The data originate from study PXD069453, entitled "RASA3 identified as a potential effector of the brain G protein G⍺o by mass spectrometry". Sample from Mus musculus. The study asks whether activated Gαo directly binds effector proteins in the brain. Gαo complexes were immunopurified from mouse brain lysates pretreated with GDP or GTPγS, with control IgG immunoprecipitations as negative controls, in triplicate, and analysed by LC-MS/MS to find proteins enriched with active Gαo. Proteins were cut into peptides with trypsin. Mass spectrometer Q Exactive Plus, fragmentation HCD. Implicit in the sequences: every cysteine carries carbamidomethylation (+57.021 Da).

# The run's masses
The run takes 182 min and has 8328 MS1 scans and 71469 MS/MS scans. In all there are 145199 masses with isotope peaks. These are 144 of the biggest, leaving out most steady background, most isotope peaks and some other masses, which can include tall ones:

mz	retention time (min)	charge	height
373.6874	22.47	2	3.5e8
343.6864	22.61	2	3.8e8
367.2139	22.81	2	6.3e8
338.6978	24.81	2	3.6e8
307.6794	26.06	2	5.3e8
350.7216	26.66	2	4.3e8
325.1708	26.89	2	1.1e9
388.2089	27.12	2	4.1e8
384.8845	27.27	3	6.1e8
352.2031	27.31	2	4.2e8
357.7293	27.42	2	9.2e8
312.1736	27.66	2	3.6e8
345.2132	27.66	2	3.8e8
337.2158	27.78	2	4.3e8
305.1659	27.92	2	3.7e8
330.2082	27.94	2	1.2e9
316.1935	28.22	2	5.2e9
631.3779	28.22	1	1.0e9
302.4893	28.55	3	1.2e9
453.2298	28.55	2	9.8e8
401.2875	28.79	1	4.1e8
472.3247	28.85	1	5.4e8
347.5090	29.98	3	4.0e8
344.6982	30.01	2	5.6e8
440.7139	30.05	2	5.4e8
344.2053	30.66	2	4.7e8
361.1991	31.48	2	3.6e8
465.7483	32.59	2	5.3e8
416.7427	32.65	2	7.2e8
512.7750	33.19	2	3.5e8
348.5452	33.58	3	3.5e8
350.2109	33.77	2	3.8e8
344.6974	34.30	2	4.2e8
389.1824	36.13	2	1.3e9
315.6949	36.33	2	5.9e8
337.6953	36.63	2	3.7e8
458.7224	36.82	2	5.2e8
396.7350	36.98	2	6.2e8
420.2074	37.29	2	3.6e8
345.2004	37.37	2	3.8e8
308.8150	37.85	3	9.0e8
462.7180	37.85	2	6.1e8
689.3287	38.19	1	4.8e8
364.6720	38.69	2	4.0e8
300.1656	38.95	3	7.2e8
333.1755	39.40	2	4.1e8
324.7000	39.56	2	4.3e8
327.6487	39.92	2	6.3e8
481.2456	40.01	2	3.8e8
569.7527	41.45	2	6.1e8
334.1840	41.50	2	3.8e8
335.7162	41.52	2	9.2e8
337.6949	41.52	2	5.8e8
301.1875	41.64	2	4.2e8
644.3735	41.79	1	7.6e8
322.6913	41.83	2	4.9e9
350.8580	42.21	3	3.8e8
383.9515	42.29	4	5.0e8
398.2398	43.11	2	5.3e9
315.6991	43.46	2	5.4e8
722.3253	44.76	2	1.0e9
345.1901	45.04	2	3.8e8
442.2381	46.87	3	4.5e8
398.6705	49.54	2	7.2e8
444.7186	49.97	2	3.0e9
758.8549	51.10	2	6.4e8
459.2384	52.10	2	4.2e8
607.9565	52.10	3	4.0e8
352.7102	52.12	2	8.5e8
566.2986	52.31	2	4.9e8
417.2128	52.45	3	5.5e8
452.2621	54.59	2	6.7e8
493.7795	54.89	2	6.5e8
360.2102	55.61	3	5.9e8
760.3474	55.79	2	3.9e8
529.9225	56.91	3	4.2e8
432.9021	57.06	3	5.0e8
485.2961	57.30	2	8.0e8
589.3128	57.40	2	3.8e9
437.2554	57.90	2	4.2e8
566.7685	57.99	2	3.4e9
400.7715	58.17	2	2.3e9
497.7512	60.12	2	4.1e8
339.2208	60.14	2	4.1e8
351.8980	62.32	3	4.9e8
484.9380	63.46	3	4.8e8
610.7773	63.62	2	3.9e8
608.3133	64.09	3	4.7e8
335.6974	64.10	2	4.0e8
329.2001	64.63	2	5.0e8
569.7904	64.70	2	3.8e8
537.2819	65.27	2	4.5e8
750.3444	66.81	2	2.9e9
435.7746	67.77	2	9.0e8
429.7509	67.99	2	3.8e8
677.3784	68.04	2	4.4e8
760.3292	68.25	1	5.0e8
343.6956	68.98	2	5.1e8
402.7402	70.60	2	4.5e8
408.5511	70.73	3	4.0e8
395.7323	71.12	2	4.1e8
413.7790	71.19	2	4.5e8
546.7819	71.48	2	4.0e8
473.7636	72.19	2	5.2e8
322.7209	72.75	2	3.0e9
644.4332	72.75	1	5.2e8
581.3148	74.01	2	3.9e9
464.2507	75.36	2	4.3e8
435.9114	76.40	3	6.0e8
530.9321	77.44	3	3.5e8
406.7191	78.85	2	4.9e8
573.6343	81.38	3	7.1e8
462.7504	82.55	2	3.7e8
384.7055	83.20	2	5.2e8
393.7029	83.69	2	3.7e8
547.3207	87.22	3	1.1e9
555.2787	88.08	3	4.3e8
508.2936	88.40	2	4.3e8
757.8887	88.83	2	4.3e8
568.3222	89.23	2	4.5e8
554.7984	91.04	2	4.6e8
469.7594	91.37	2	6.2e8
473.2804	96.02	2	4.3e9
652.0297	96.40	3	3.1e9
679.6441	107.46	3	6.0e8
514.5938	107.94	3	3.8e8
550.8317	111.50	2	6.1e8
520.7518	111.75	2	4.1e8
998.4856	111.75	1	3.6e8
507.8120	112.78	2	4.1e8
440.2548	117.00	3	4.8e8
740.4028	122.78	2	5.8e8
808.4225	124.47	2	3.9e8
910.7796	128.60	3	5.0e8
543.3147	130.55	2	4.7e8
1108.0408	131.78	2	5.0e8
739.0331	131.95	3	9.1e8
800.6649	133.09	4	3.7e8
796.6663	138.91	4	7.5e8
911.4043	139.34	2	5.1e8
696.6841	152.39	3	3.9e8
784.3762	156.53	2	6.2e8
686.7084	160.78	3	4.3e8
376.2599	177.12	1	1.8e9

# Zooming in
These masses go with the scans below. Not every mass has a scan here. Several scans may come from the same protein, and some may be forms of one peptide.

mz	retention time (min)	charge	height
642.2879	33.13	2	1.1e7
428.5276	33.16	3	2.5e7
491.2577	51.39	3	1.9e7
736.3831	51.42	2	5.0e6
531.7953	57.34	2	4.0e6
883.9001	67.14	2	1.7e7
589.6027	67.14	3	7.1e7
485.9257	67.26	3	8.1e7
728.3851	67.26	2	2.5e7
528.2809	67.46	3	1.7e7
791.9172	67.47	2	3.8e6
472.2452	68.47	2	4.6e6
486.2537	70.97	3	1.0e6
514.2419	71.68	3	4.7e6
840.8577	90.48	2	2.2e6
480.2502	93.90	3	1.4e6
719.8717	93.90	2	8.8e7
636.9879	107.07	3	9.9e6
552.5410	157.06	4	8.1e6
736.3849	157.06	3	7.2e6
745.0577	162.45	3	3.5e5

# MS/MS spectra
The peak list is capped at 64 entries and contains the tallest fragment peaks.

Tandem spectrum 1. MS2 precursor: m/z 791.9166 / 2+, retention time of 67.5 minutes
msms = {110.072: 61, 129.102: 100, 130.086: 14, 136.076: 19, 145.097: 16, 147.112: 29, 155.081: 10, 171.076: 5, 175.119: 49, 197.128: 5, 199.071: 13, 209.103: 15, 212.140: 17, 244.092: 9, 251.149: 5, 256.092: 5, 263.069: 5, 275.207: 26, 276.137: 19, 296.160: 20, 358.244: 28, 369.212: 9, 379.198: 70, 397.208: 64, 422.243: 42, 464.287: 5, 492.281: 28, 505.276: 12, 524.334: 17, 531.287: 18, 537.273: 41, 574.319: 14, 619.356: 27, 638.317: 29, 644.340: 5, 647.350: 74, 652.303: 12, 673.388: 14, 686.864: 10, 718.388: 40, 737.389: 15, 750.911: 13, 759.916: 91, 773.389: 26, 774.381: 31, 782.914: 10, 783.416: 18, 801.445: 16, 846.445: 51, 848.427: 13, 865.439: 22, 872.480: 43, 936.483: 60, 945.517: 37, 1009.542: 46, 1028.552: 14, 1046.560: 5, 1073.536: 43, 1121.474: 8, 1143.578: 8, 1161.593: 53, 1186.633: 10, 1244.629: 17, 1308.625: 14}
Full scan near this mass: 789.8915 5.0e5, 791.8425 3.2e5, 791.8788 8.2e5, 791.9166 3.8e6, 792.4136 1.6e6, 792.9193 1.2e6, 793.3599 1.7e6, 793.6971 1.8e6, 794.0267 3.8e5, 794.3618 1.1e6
Candidate sequences:
  (-17.03)-QIATLHAQVTDM(+15.99)KK [very strong]
Protein: Myosin-9 (Myh9, Q8VDD5)
Fragment ions:
129.102 → y1-H2O
759.916 → parent-CH4SO(2+)
647.350 → b6
379.198 → b4-H2O
397.208 → b4
110.072 → imm(H)
936.483 → y8
1161.593 → b11
846.445 → b8
1009.542 → y9-CH4SO
1073.536 → y9
872.480 → y8-CH4SO
422.243 → y3
537.273 → y4
718.388 → b7
945.517 → b9
147.112 → y1
638.317 → y5
358.244 → y3-CH4SO
492.281 → b5-H2O
619.356 → a6
275.207 → y2
865.439 → y7
296.160 → b3
276.137 → internal-M(+15.99)K
783.416 → parent-H2O(2+) 13C
1244.629 → b12-CH4SO
801.445 → y7-CH4SO
737.389 → y6
209.103 → internal-HA
1028.552 → b10-H2O
1308.625 → b12
673.388 → y6-CH4SO
130.086 → y1-NH3
574.319 → y5-CH4SO
848.427 → y7-NH3
782.914 → parent-H2O(2+)
1186.633 → y10
369.212 → a4
1143.578 → b11-H2O
644.340 → y11(2+)
251.149 → internal-LH
263.069 → internal-DM(+15.99)
197.128 → a2
1046.560 → b10

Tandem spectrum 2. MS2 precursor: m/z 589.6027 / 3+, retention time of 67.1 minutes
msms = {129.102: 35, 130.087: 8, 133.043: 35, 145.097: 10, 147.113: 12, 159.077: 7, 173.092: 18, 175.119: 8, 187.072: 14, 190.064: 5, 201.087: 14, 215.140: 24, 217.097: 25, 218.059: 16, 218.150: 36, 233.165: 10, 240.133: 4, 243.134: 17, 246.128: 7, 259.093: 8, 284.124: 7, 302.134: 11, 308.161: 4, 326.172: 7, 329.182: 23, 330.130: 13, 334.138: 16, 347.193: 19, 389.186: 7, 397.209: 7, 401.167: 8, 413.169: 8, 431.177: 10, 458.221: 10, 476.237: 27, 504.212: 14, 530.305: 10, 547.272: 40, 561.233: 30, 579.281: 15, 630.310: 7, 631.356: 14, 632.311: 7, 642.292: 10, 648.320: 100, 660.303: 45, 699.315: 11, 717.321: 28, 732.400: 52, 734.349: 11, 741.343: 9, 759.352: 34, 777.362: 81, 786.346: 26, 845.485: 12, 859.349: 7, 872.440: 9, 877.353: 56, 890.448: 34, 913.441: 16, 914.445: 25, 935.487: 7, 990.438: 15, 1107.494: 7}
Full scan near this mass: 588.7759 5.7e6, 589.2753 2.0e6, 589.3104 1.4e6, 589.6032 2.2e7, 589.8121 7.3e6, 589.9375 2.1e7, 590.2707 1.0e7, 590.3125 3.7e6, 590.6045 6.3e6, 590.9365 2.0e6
Candidate sequences:
  KMEDGVGCLETAEEAK [very strong]
Protein: Myosin-9 (Myh9, Q8VDD5)
Fragment ions:
648.320 → y6
777.362 → y7
877.353 → b8
660.303 → b6
547.272 → y5
218.150 → y2
133.043 → imm(C(cam))
129.102 → y1-H2O
890.448 → y8
759.352 → y7-H2O
561.233 → b5
717.321 → b7
476.237 → y4
215.140 → internal-LE-CO
329.182 → y3-H2O
347.193 → y3
173.092 → internal-TA
243.134 → internal-LE
218.059 → internal-GC
990.438 → b9
201.087 → internal-AE
504.212 → b4
330.130 → internal-AEE
147.113 → y1
302.134 → internal-ETA
699.315 → b7-H2O
431.177 → internal-ETAE
145.097 → internal-TA-CO
642.292 → b6-H2O
458.221 → y4-H2O
872.440 → y8-H2O
401.167 → internal-EDGV
259.093 → internal-EE
130.087 → y1-NH3
630.310 → y6-H2O
632.311 → a6
859.349 → b8-H2O
284.124 → internal-ETA-H2O
389.186 → b3
1107.494 → y10
190.064 → internal-GC-CO

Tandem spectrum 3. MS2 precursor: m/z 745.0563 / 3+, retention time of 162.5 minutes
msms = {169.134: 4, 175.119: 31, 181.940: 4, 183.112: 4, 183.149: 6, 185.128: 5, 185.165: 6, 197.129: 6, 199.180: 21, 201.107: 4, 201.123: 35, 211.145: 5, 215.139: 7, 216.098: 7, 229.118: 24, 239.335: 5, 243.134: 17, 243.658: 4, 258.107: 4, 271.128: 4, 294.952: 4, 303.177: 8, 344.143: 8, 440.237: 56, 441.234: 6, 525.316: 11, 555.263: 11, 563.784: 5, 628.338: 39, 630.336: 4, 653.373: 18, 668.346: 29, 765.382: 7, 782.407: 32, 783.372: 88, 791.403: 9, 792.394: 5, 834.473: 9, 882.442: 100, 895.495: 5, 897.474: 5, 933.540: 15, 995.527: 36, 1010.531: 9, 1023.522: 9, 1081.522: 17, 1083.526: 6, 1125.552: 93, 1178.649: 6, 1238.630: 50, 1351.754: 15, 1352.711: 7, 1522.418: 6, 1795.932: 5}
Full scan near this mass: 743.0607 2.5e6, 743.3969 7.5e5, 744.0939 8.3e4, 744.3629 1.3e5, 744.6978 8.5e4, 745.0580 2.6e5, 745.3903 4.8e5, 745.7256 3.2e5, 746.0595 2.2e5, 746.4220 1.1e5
Candidate sequences:
  (+26.02)-TRLQQELDDLLVDLDHQR [moderate]
Protein: Myosin-9 (Myh9, Q8VDD5), if the peptide is right
Fragment ions:
882.442 → y7
1125.552 → b9
783.372 → y6
440.237 → y3
1238.630 → b10
995.527 → y8
201.123 → internal-LD-CO
782.407 → b6
175.119 → y1
668.346 → y5
229.118 → internal-LD
653.373 → b5
243.134 → internal-EL
555.263 → y4
525.316 → b4
1010.531 → b8
303.177 → y2
344.143 → internal-LDD
215.139 → internal-EL-CO
765.382 → b6-NH3
897.474 → b15(2+)
895.495 → b7
258.107 → internal-QE

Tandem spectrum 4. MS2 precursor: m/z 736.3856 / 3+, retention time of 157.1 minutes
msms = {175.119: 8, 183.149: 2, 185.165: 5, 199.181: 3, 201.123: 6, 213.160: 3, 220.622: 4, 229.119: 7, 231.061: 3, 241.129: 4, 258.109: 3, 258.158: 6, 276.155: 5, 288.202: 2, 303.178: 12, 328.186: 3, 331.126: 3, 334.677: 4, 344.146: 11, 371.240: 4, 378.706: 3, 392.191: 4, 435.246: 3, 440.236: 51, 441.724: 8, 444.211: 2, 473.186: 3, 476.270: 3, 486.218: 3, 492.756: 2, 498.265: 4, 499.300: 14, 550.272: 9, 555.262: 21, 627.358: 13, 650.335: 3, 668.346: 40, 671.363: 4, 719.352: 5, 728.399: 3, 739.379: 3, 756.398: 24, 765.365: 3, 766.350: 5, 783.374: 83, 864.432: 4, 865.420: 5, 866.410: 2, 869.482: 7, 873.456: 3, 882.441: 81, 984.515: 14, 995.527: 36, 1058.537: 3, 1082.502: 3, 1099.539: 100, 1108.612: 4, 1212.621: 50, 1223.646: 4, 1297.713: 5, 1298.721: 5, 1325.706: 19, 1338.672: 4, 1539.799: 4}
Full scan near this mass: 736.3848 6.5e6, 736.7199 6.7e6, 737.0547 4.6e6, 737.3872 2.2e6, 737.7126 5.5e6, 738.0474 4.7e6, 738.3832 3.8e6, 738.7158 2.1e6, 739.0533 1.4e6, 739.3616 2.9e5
Candidate sequences:
  TRLQQELDDLLVDLDHQR [very strong]
Protein: Myosin-9 (Myh9, Q8VDD5)
Fragment ions:
1099.539 → b9
783.374 → y6
882.441 → y7
440.236 → y3
1212.621 → b10
668.346 → y5
995.527 → y8
756.398 → b6
555.262 → y4
1325.706 → b11
499.300 → b4
984.515 → b8
627.358 → b5
303.178 → y2
344.146 → internal-LDD
550.272 → b9(2+)
175.119 → y1
441.724 → y7(2+)
869.482 → b7
229.119 → internal-LD
258.158 → b2
201.123 → internal-LD-CO
766.350 → y6-NH3
1298.721 → a11 13C
865.420 → y7-NH3
185.165 → internal-LV-CO
1297.713 → a11
334.677 → y5(2+)
241.129 → b2-NH3
1338.672 → y11
392.191 → y6(2+)
1539.799 → b13
220.622 → y3(2+)
1223.646 → y10
1108.612 → y9
498.265 → y8(2+)
864.432 → y7-H2O
371.240 → b3
435.246 → b7(2+)
258.109 → internal-QE
739.379 → b6-NH3
231.061 → internal-DD
765.365 → y6-H2O
328.186 → internal-LVD
378.706 → b6(2+)
486.218 → internal-QELD
213.160 → internal-LV
650.335 → y5-H2O
1082.502 → b9-NH3
473.186 → internal-ELDD
492.756 → b8(2+)

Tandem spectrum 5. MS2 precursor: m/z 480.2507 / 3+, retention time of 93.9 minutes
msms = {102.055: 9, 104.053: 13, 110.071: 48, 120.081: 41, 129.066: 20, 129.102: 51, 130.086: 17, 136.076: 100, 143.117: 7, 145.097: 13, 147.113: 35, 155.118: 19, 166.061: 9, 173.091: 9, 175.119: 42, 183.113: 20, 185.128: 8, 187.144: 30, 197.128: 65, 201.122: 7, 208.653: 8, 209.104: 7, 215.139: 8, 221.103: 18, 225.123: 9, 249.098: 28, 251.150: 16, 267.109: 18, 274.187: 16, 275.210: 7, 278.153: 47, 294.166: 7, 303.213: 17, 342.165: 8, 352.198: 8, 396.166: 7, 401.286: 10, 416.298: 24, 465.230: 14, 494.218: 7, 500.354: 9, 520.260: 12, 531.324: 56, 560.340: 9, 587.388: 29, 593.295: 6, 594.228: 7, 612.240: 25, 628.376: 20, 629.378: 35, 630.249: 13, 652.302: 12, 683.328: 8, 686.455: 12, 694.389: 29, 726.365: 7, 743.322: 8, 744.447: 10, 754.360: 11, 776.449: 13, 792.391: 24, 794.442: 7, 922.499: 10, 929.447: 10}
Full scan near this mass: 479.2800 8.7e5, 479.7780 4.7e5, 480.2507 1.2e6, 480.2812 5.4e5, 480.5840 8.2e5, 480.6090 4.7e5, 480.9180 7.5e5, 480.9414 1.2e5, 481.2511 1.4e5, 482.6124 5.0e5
Against scan 1, the neutral mass is about 144.09 Da lighter. Shared peaks include that scan's y1. Moved by the same mass: scan 1's y3 to 278.153 (y2 here), y6 to 593.295 (y5 here), y8 to 792.391 (y7 here), y9 to 929.447 (y8 here).
Candidate sequences:
  (-17.03)-QIATLHAQVTDMK [very strong]
Protein: Myosin-9 (Myh9, Q8VDD5)
Fragment ions:
197.128 → a2
129.102 → y1-H2O
110.071 → imm(H)
278.153 → y2
147.113 → y1
792.391 → y7
130.086 → y1-NH3
465.230 → y8(2+)
104.053 → imm(M)
929.447 → y8
225.123 → b2
352.198 → internal-TLH
593.295 → y5

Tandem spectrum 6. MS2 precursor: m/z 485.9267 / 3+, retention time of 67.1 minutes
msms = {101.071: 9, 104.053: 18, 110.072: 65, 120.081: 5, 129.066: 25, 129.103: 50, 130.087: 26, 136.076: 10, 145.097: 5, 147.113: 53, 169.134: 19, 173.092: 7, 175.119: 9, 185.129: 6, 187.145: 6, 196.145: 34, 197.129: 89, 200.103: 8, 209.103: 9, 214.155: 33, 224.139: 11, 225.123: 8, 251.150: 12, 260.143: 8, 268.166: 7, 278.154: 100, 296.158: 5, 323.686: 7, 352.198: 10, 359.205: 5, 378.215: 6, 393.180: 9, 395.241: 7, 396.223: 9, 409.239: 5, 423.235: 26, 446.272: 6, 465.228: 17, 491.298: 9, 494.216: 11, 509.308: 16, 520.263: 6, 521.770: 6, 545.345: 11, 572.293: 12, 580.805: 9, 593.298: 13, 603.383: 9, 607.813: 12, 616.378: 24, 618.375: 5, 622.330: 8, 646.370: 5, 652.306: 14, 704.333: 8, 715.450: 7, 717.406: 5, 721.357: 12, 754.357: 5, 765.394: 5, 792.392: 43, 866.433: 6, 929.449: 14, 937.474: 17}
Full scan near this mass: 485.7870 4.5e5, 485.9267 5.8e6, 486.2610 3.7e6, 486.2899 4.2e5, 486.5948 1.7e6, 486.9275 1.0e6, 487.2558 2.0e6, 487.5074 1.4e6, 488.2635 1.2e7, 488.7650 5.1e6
Relative to scan 5, the neutral mass is about 17.03 Da heavier. Shared peaks include scan 5's y1, y2, y5, y7, y8 and y8(2+).
Candidate sequences:
  QIATLHAQVTDMK [very strong]
Protein: Myosin-9 (Myh9, Q8VDD5)
Fragment ions:
278.154 → y2
110.072 → imm(H)
147.113 → y1
129.103 → y1-H2O
792.392 → y7
214.155 → a2
130.087 → y1-NH3
423.235 → b8-H2O(2+)
104.053 → imm(M)
465.228 → y8(2+)
509.308 → b5-H2O
929.449 → y8
593.298 → y5
251.150 → internal-LH
721.357 → y6
607.813 → y11(2+)
572.293 → y10(2+)
224.139 → b2-H2O
352.198 → internal-TLH
580.805 → b11-H2O(2+)
393.180 → y3
396.223 → b4-H2O
209.103 → internal-HA
101.071 → a1
704.333 → y6-NH3
200.103 → internal-AQ
260.143 → y2-H2O
225.123 → b2-NH3
323.686 → b6-H2O(2+)
173.092 → internal-AT
185.129 → internal-IA
521.770 → y9(2+)
646.370 → b6-H2O
717.406 → b7-H2O
296.158 → b3-NH3
145.097 → internal-AT-CO
359.205 → b7-H2O(2+)

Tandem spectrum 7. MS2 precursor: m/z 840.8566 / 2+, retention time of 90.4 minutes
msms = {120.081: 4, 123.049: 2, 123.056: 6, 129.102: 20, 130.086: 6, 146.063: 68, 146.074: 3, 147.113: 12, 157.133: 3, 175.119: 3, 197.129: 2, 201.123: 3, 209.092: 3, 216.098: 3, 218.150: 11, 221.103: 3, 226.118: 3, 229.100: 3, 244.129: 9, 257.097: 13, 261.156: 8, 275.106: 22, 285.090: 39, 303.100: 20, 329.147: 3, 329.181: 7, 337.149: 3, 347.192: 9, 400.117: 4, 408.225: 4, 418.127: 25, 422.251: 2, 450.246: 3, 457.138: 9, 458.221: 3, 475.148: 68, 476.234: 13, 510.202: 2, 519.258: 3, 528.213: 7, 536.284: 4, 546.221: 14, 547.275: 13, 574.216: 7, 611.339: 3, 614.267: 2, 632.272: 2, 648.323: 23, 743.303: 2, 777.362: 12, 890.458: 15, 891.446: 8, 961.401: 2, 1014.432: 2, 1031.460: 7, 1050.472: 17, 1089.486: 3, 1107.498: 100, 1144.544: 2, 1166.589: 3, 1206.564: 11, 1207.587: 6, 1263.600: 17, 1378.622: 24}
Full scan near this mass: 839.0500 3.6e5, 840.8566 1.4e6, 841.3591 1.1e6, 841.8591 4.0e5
Compared with scan 2, this peptide measures about 86.09 Da lighter. Recurring here: scan 2's y1, y2, y3, y4, y5, y6, y7 and y10. Shifted by that mass: scan 2's b3 to 303.100 (b2 here), b4 to 418.127 (b3 here), b5 to 475.148 (b4 here), b6 to 574.216 (b5 here).
Candidate sequences:
  (+26.02)-M(+15.99)EDGVGCLETAEEAK [moderate]
Protein: Myosin-9 (Myh9, Q8VDD5), if the peptide is right
Fragment ions:
1107.498 → y10
146.063 → a1
475.148 → b4
285.090 → b2-H2O
418.127 → b3
1378.622 → y13
648.323 → y6
275.106 → a2
303.100 → b2
129.102 → y1-H2O
1050.472 → y9
546.221 → a5
547.275 → y5
476.234 → y4
777.362 → y7
147.113 → y1
1206.564 → y11
218.150 → y2
457.138 → b4-H2O
347.192 → y3
574.216 → b5
329.181 → y3-H2O
130.086 → y1-NH3
400.117 → b3-H2O
201.123 → y2-NH3
329.147 → internal-DGVG
458.221 → y4-H2O
1089.486 → y10-H2O

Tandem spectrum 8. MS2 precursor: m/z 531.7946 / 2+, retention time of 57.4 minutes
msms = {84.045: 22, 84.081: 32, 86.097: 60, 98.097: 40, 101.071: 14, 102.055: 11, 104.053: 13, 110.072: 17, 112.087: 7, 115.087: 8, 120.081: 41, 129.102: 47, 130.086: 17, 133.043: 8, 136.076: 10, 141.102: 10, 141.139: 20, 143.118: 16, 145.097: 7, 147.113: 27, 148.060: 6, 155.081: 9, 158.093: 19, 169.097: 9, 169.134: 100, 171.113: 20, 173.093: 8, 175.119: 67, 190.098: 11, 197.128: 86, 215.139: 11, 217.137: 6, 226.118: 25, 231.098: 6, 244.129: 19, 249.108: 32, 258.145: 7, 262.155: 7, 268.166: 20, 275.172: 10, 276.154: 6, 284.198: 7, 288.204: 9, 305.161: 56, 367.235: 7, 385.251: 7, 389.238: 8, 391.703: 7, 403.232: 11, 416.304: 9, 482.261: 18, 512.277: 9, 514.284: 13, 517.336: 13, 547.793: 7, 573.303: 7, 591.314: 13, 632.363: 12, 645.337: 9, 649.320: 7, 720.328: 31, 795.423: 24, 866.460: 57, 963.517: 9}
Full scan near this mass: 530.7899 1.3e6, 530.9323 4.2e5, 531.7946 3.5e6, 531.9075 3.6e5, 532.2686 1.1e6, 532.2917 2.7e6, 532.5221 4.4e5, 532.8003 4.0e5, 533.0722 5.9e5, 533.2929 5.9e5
Candidate sequences: no peptide assigned

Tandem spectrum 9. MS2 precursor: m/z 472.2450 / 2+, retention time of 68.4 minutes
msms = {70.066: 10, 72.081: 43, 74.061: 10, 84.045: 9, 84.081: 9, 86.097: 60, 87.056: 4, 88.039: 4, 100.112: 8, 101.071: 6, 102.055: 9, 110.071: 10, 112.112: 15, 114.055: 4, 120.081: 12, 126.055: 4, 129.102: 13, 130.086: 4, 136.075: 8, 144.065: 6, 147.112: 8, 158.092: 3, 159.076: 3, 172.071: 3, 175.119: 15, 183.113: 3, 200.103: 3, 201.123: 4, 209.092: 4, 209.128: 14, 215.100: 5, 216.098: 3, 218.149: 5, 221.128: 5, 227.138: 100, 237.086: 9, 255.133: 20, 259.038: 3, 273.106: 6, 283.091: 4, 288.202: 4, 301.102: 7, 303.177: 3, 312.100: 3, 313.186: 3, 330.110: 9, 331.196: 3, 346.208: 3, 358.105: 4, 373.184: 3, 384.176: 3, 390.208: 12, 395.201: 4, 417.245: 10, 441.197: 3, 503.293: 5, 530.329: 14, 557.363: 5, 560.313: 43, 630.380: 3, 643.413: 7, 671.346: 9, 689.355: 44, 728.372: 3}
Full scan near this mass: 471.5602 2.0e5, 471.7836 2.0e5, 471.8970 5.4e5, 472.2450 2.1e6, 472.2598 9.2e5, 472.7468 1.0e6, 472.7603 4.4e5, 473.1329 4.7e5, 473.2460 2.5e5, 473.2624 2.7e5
Candidate sequences:
  (+26.02)-DLEGLSQR [strong]
Protein: Myosin-9 (Myh9, Q8VDD5)
Fragment ions:
227.138 → a2
86.097 → imm(L/I)
689.355 → y6
560.313 → y5
255.133 → b2
175.119 → y1
390.208 → y3
102.055 → imm(E)
84.045 → imm(E-H2O)
671.346 → y6-H2O
101.071 → imm(Q)
503.293 → y4
88.039 → imm(D)
201.123 → internal-LS
114.055 → a1
183.113 → internal-LS-H2O
441.197 → b4
384.176 → b3
303.177 → y2
373.184 → y3-NH3
216.098 → internal-SQ
158.092 → y1-NH3

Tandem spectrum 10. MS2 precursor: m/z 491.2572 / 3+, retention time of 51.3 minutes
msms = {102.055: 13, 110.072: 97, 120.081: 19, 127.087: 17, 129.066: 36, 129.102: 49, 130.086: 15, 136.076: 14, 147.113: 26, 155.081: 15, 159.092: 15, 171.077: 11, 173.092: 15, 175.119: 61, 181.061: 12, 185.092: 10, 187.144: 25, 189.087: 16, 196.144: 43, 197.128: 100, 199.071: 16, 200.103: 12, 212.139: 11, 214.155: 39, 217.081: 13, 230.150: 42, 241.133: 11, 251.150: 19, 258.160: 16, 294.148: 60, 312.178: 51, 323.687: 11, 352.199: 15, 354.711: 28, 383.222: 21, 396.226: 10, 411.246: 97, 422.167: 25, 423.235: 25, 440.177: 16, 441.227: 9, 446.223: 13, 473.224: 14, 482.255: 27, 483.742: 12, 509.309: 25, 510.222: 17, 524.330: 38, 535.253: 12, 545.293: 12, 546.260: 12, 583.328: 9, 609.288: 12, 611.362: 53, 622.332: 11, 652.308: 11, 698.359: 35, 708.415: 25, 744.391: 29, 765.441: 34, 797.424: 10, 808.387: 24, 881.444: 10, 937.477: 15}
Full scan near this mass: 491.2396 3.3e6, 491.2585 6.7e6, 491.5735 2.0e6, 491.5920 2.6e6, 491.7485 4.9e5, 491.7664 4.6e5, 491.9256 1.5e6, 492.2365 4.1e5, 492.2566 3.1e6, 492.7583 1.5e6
Against scan 6, the neutral mass is about 15.99 Da heavier. The peaks in common include scan 6's y1. Moved by the same mass, divided by the ion's charge: that scan's y2 to 294.148, y5 to 609.288, y7 to 808.387, y8(2+) to 473.224.
Candidate sequences:
  QIATLHAQVTDM(+15.99)K [very strong]
Protein: Myosin-9 (Myh9, Q8VDD5)
Fragment ions:
110.072 → imm(H)
294.148 → y2
129.102 → y1-H2O
230.150 → y2-CH4SO
214.155 → a2
744.391 → y7-CH4SO
147.113 → y1
423.235 → b8-H2O(2+)
509.309 → b5-H2O
808.387 → y7
510.222 → y4
352.199 → internal-TLH
130.086 → y1-NH3
473.224 → y8(2+)
446.223 → y4-CH4SO
545.293 → y5-CH4SO
609.288 → y5
323.687 → b6-H2O(2+)
396.226 → b4-H2O
881.444 → y8-CH4SO
441.227 → y8-CH4SO(2+)

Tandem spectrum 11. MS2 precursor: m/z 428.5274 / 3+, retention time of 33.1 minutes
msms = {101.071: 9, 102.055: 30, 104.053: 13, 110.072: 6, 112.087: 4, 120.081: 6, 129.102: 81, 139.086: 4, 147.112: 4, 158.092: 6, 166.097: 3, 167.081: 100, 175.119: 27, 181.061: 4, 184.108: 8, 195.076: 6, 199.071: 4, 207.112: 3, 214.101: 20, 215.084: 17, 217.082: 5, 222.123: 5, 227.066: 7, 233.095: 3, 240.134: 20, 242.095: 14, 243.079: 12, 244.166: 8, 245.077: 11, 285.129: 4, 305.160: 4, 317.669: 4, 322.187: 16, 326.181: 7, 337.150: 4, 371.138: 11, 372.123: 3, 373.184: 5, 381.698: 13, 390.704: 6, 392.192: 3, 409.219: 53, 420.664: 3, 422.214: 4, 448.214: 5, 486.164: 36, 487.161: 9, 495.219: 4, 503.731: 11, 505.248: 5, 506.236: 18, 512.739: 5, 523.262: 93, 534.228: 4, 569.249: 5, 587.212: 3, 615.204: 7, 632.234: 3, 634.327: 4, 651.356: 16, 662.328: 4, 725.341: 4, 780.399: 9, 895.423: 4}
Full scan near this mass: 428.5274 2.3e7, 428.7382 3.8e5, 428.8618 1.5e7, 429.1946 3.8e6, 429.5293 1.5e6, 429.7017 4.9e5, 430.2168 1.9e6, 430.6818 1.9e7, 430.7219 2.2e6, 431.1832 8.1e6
Candidate sequences:
  QMEDEKNSFR [very strong]
Protein: Myosin-9 (Myh9, Q8VDD5)
Fragment ions:
523.262 → y4
409.219 → y3
486.164 → b4-H2O
102.055 → imm(E)
175.119 → y1
506.236 → y4-NH3
651.356 → y5
322.187 → y2
242.095 → b2-H2O
104.053 → imm(M)
381.698 → y6-H2O(2+)
243.079 → b2-NH3
371.138 → b3-H2O
503.731 → y8-H2O(2+)
245.077 → internal-ED
780.399 → y6
101.071 → a1
227.066 → internal-ED-H2O
326.181 → y5(2+)
615.204 → b5-H2O
120.081 → imm(F)
390.704 → y6(2+)
158.092 → y1-NH3
217.082 → internal-ED-CO
512.739 → y8(2+)
569.249 → y9-H2O(2+)
505.248 → y4-H2O
448.214 → y7(2+)
895.423 → y7
634.327 → y5-NH3
112.087 → imm(R-NH3)
317.669 → y5-NH3(2+)
305.160 → y2-NH3
372.123 → b3-NH3
392.192 → y3-NH3

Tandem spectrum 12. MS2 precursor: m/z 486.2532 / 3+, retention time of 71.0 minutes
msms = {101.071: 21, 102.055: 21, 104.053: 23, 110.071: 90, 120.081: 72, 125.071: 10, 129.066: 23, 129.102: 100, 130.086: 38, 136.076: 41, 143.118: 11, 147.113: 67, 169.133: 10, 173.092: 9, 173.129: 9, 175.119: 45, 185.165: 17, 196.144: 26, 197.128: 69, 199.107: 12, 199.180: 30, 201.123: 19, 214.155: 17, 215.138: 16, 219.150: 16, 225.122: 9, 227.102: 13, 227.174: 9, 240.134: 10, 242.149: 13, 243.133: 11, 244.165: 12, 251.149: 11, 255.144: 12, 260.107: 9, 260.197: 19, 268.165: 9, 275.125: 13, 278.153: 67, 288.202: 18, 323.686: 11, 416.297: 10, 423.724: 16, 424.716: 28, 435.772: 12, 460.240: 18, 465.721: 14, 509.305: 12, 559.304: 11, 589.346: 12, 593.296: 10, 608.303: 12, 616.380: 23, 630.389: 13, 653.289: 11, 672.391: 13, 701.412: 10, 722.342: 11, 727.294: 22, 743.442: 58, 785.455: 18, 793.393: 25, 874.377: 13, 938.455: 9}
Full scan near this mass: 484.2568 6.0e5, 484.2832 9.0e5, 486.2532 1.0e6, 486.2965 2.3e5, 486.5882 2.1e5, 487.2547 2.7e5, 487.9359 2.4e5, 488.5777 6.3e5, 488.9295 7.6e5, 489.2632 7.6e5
Compared with scan 6, the neutral mass is about 0.98 Da heavier. The peaks in common include scan 6's y1, y2 and y5. Shifted by that mass, divided by the ion's charge: that scan's y6 to 722.342, y8(2+) to 465.721, y11(2+) to 608.303.
Candidate sequences:
  QIATLHAQ(+0.98)VTDMK [very strong]
Protein: Myosin-9 (Myh9, Q8VDD5)
Fragment ions:
129.102 → y1-H2O
110.071 → imm(H)
278.153 → y2
147.113 → y1
130.086 → y1-NH3
104.053 → imm(M)
101.071 → a1
214.155 → a2
423.724 → b8-H2O(2+)
465.721 → y8(2+)
242.149 → b2
608.303 → y11(2+)
509.305 → b5-H2O
323.686 → b6-H2O(2+)
722.342 → y6
593.296 → y5
225.122 → b2-NH3

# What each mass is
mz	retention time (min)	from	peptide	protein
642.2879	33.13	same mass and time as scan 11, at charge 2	QMEDEKNSFR	Myh9
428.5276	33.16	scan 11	QMEDEKNSFR	Myh9
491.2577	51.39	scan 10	QIATLHAQVTDM(+15.99)K	Myh9
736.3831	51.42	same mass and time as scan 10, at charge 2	QIATLHAQVTDM(+15.99)K	Myh9
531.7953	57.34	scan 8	no label	-
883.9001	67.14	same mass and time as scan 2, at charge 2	KMEDGVGCLETAEEAK	Myh9
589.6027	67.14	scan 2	KMEDGVGCLETAEEAK	Myh9
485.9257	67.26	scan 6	QIATLHAQVTDMK	Myh9
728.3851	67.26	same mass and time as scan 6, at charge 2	QIATLHAQVTDMK	Myh9
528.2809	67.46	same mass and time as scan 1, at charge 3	(-17.03)-QIATLHAQVTDM(+15.99)KK	Myh9
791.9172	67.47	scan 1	(-17.03)-QIATLHAQVTDM(+15.99)KK	Myh9
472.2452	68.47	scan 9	(+26.02)-DLEGLSQR	Myh9
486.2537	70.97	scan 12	QIATLHAQ(+0.98)VTDMK	Myh9
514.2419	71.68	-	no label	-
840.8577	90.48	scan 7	(+26.02)-M(+15.99)EDGVGCLETAEEAK (uncertain)	Myh9, if the peptide is right
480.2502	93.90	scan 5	(-17.03)-QIATLHAQVTDMK	Myh9
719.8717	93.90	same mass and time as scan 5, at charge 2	(-17.03)-QIATLHAQVTDMK	Myh9
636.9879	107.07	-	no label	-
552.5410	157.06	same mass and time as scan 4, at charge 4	TRLQQELDDLLVDLDHQR	Myh9
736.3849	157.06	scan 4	TRLQQELDDLLVDLDHQR	Myh9
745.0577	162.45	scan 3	(+26.02)-TRLQQELDDLLVDLDHQR (uncertain)	Myh9, if the peptide is right

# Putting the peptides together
- Scans 1, 2, 4, 5, 6, 9, 10, 11 and 12: 6 peptides of Myosin-9 (Myh9, Q8VDD5). These scans cover residues 1333-1342, 1358-1387, 1393-1400 and 1416-1433 of its 1960 residues. Scans 3 and 7 may belong here too.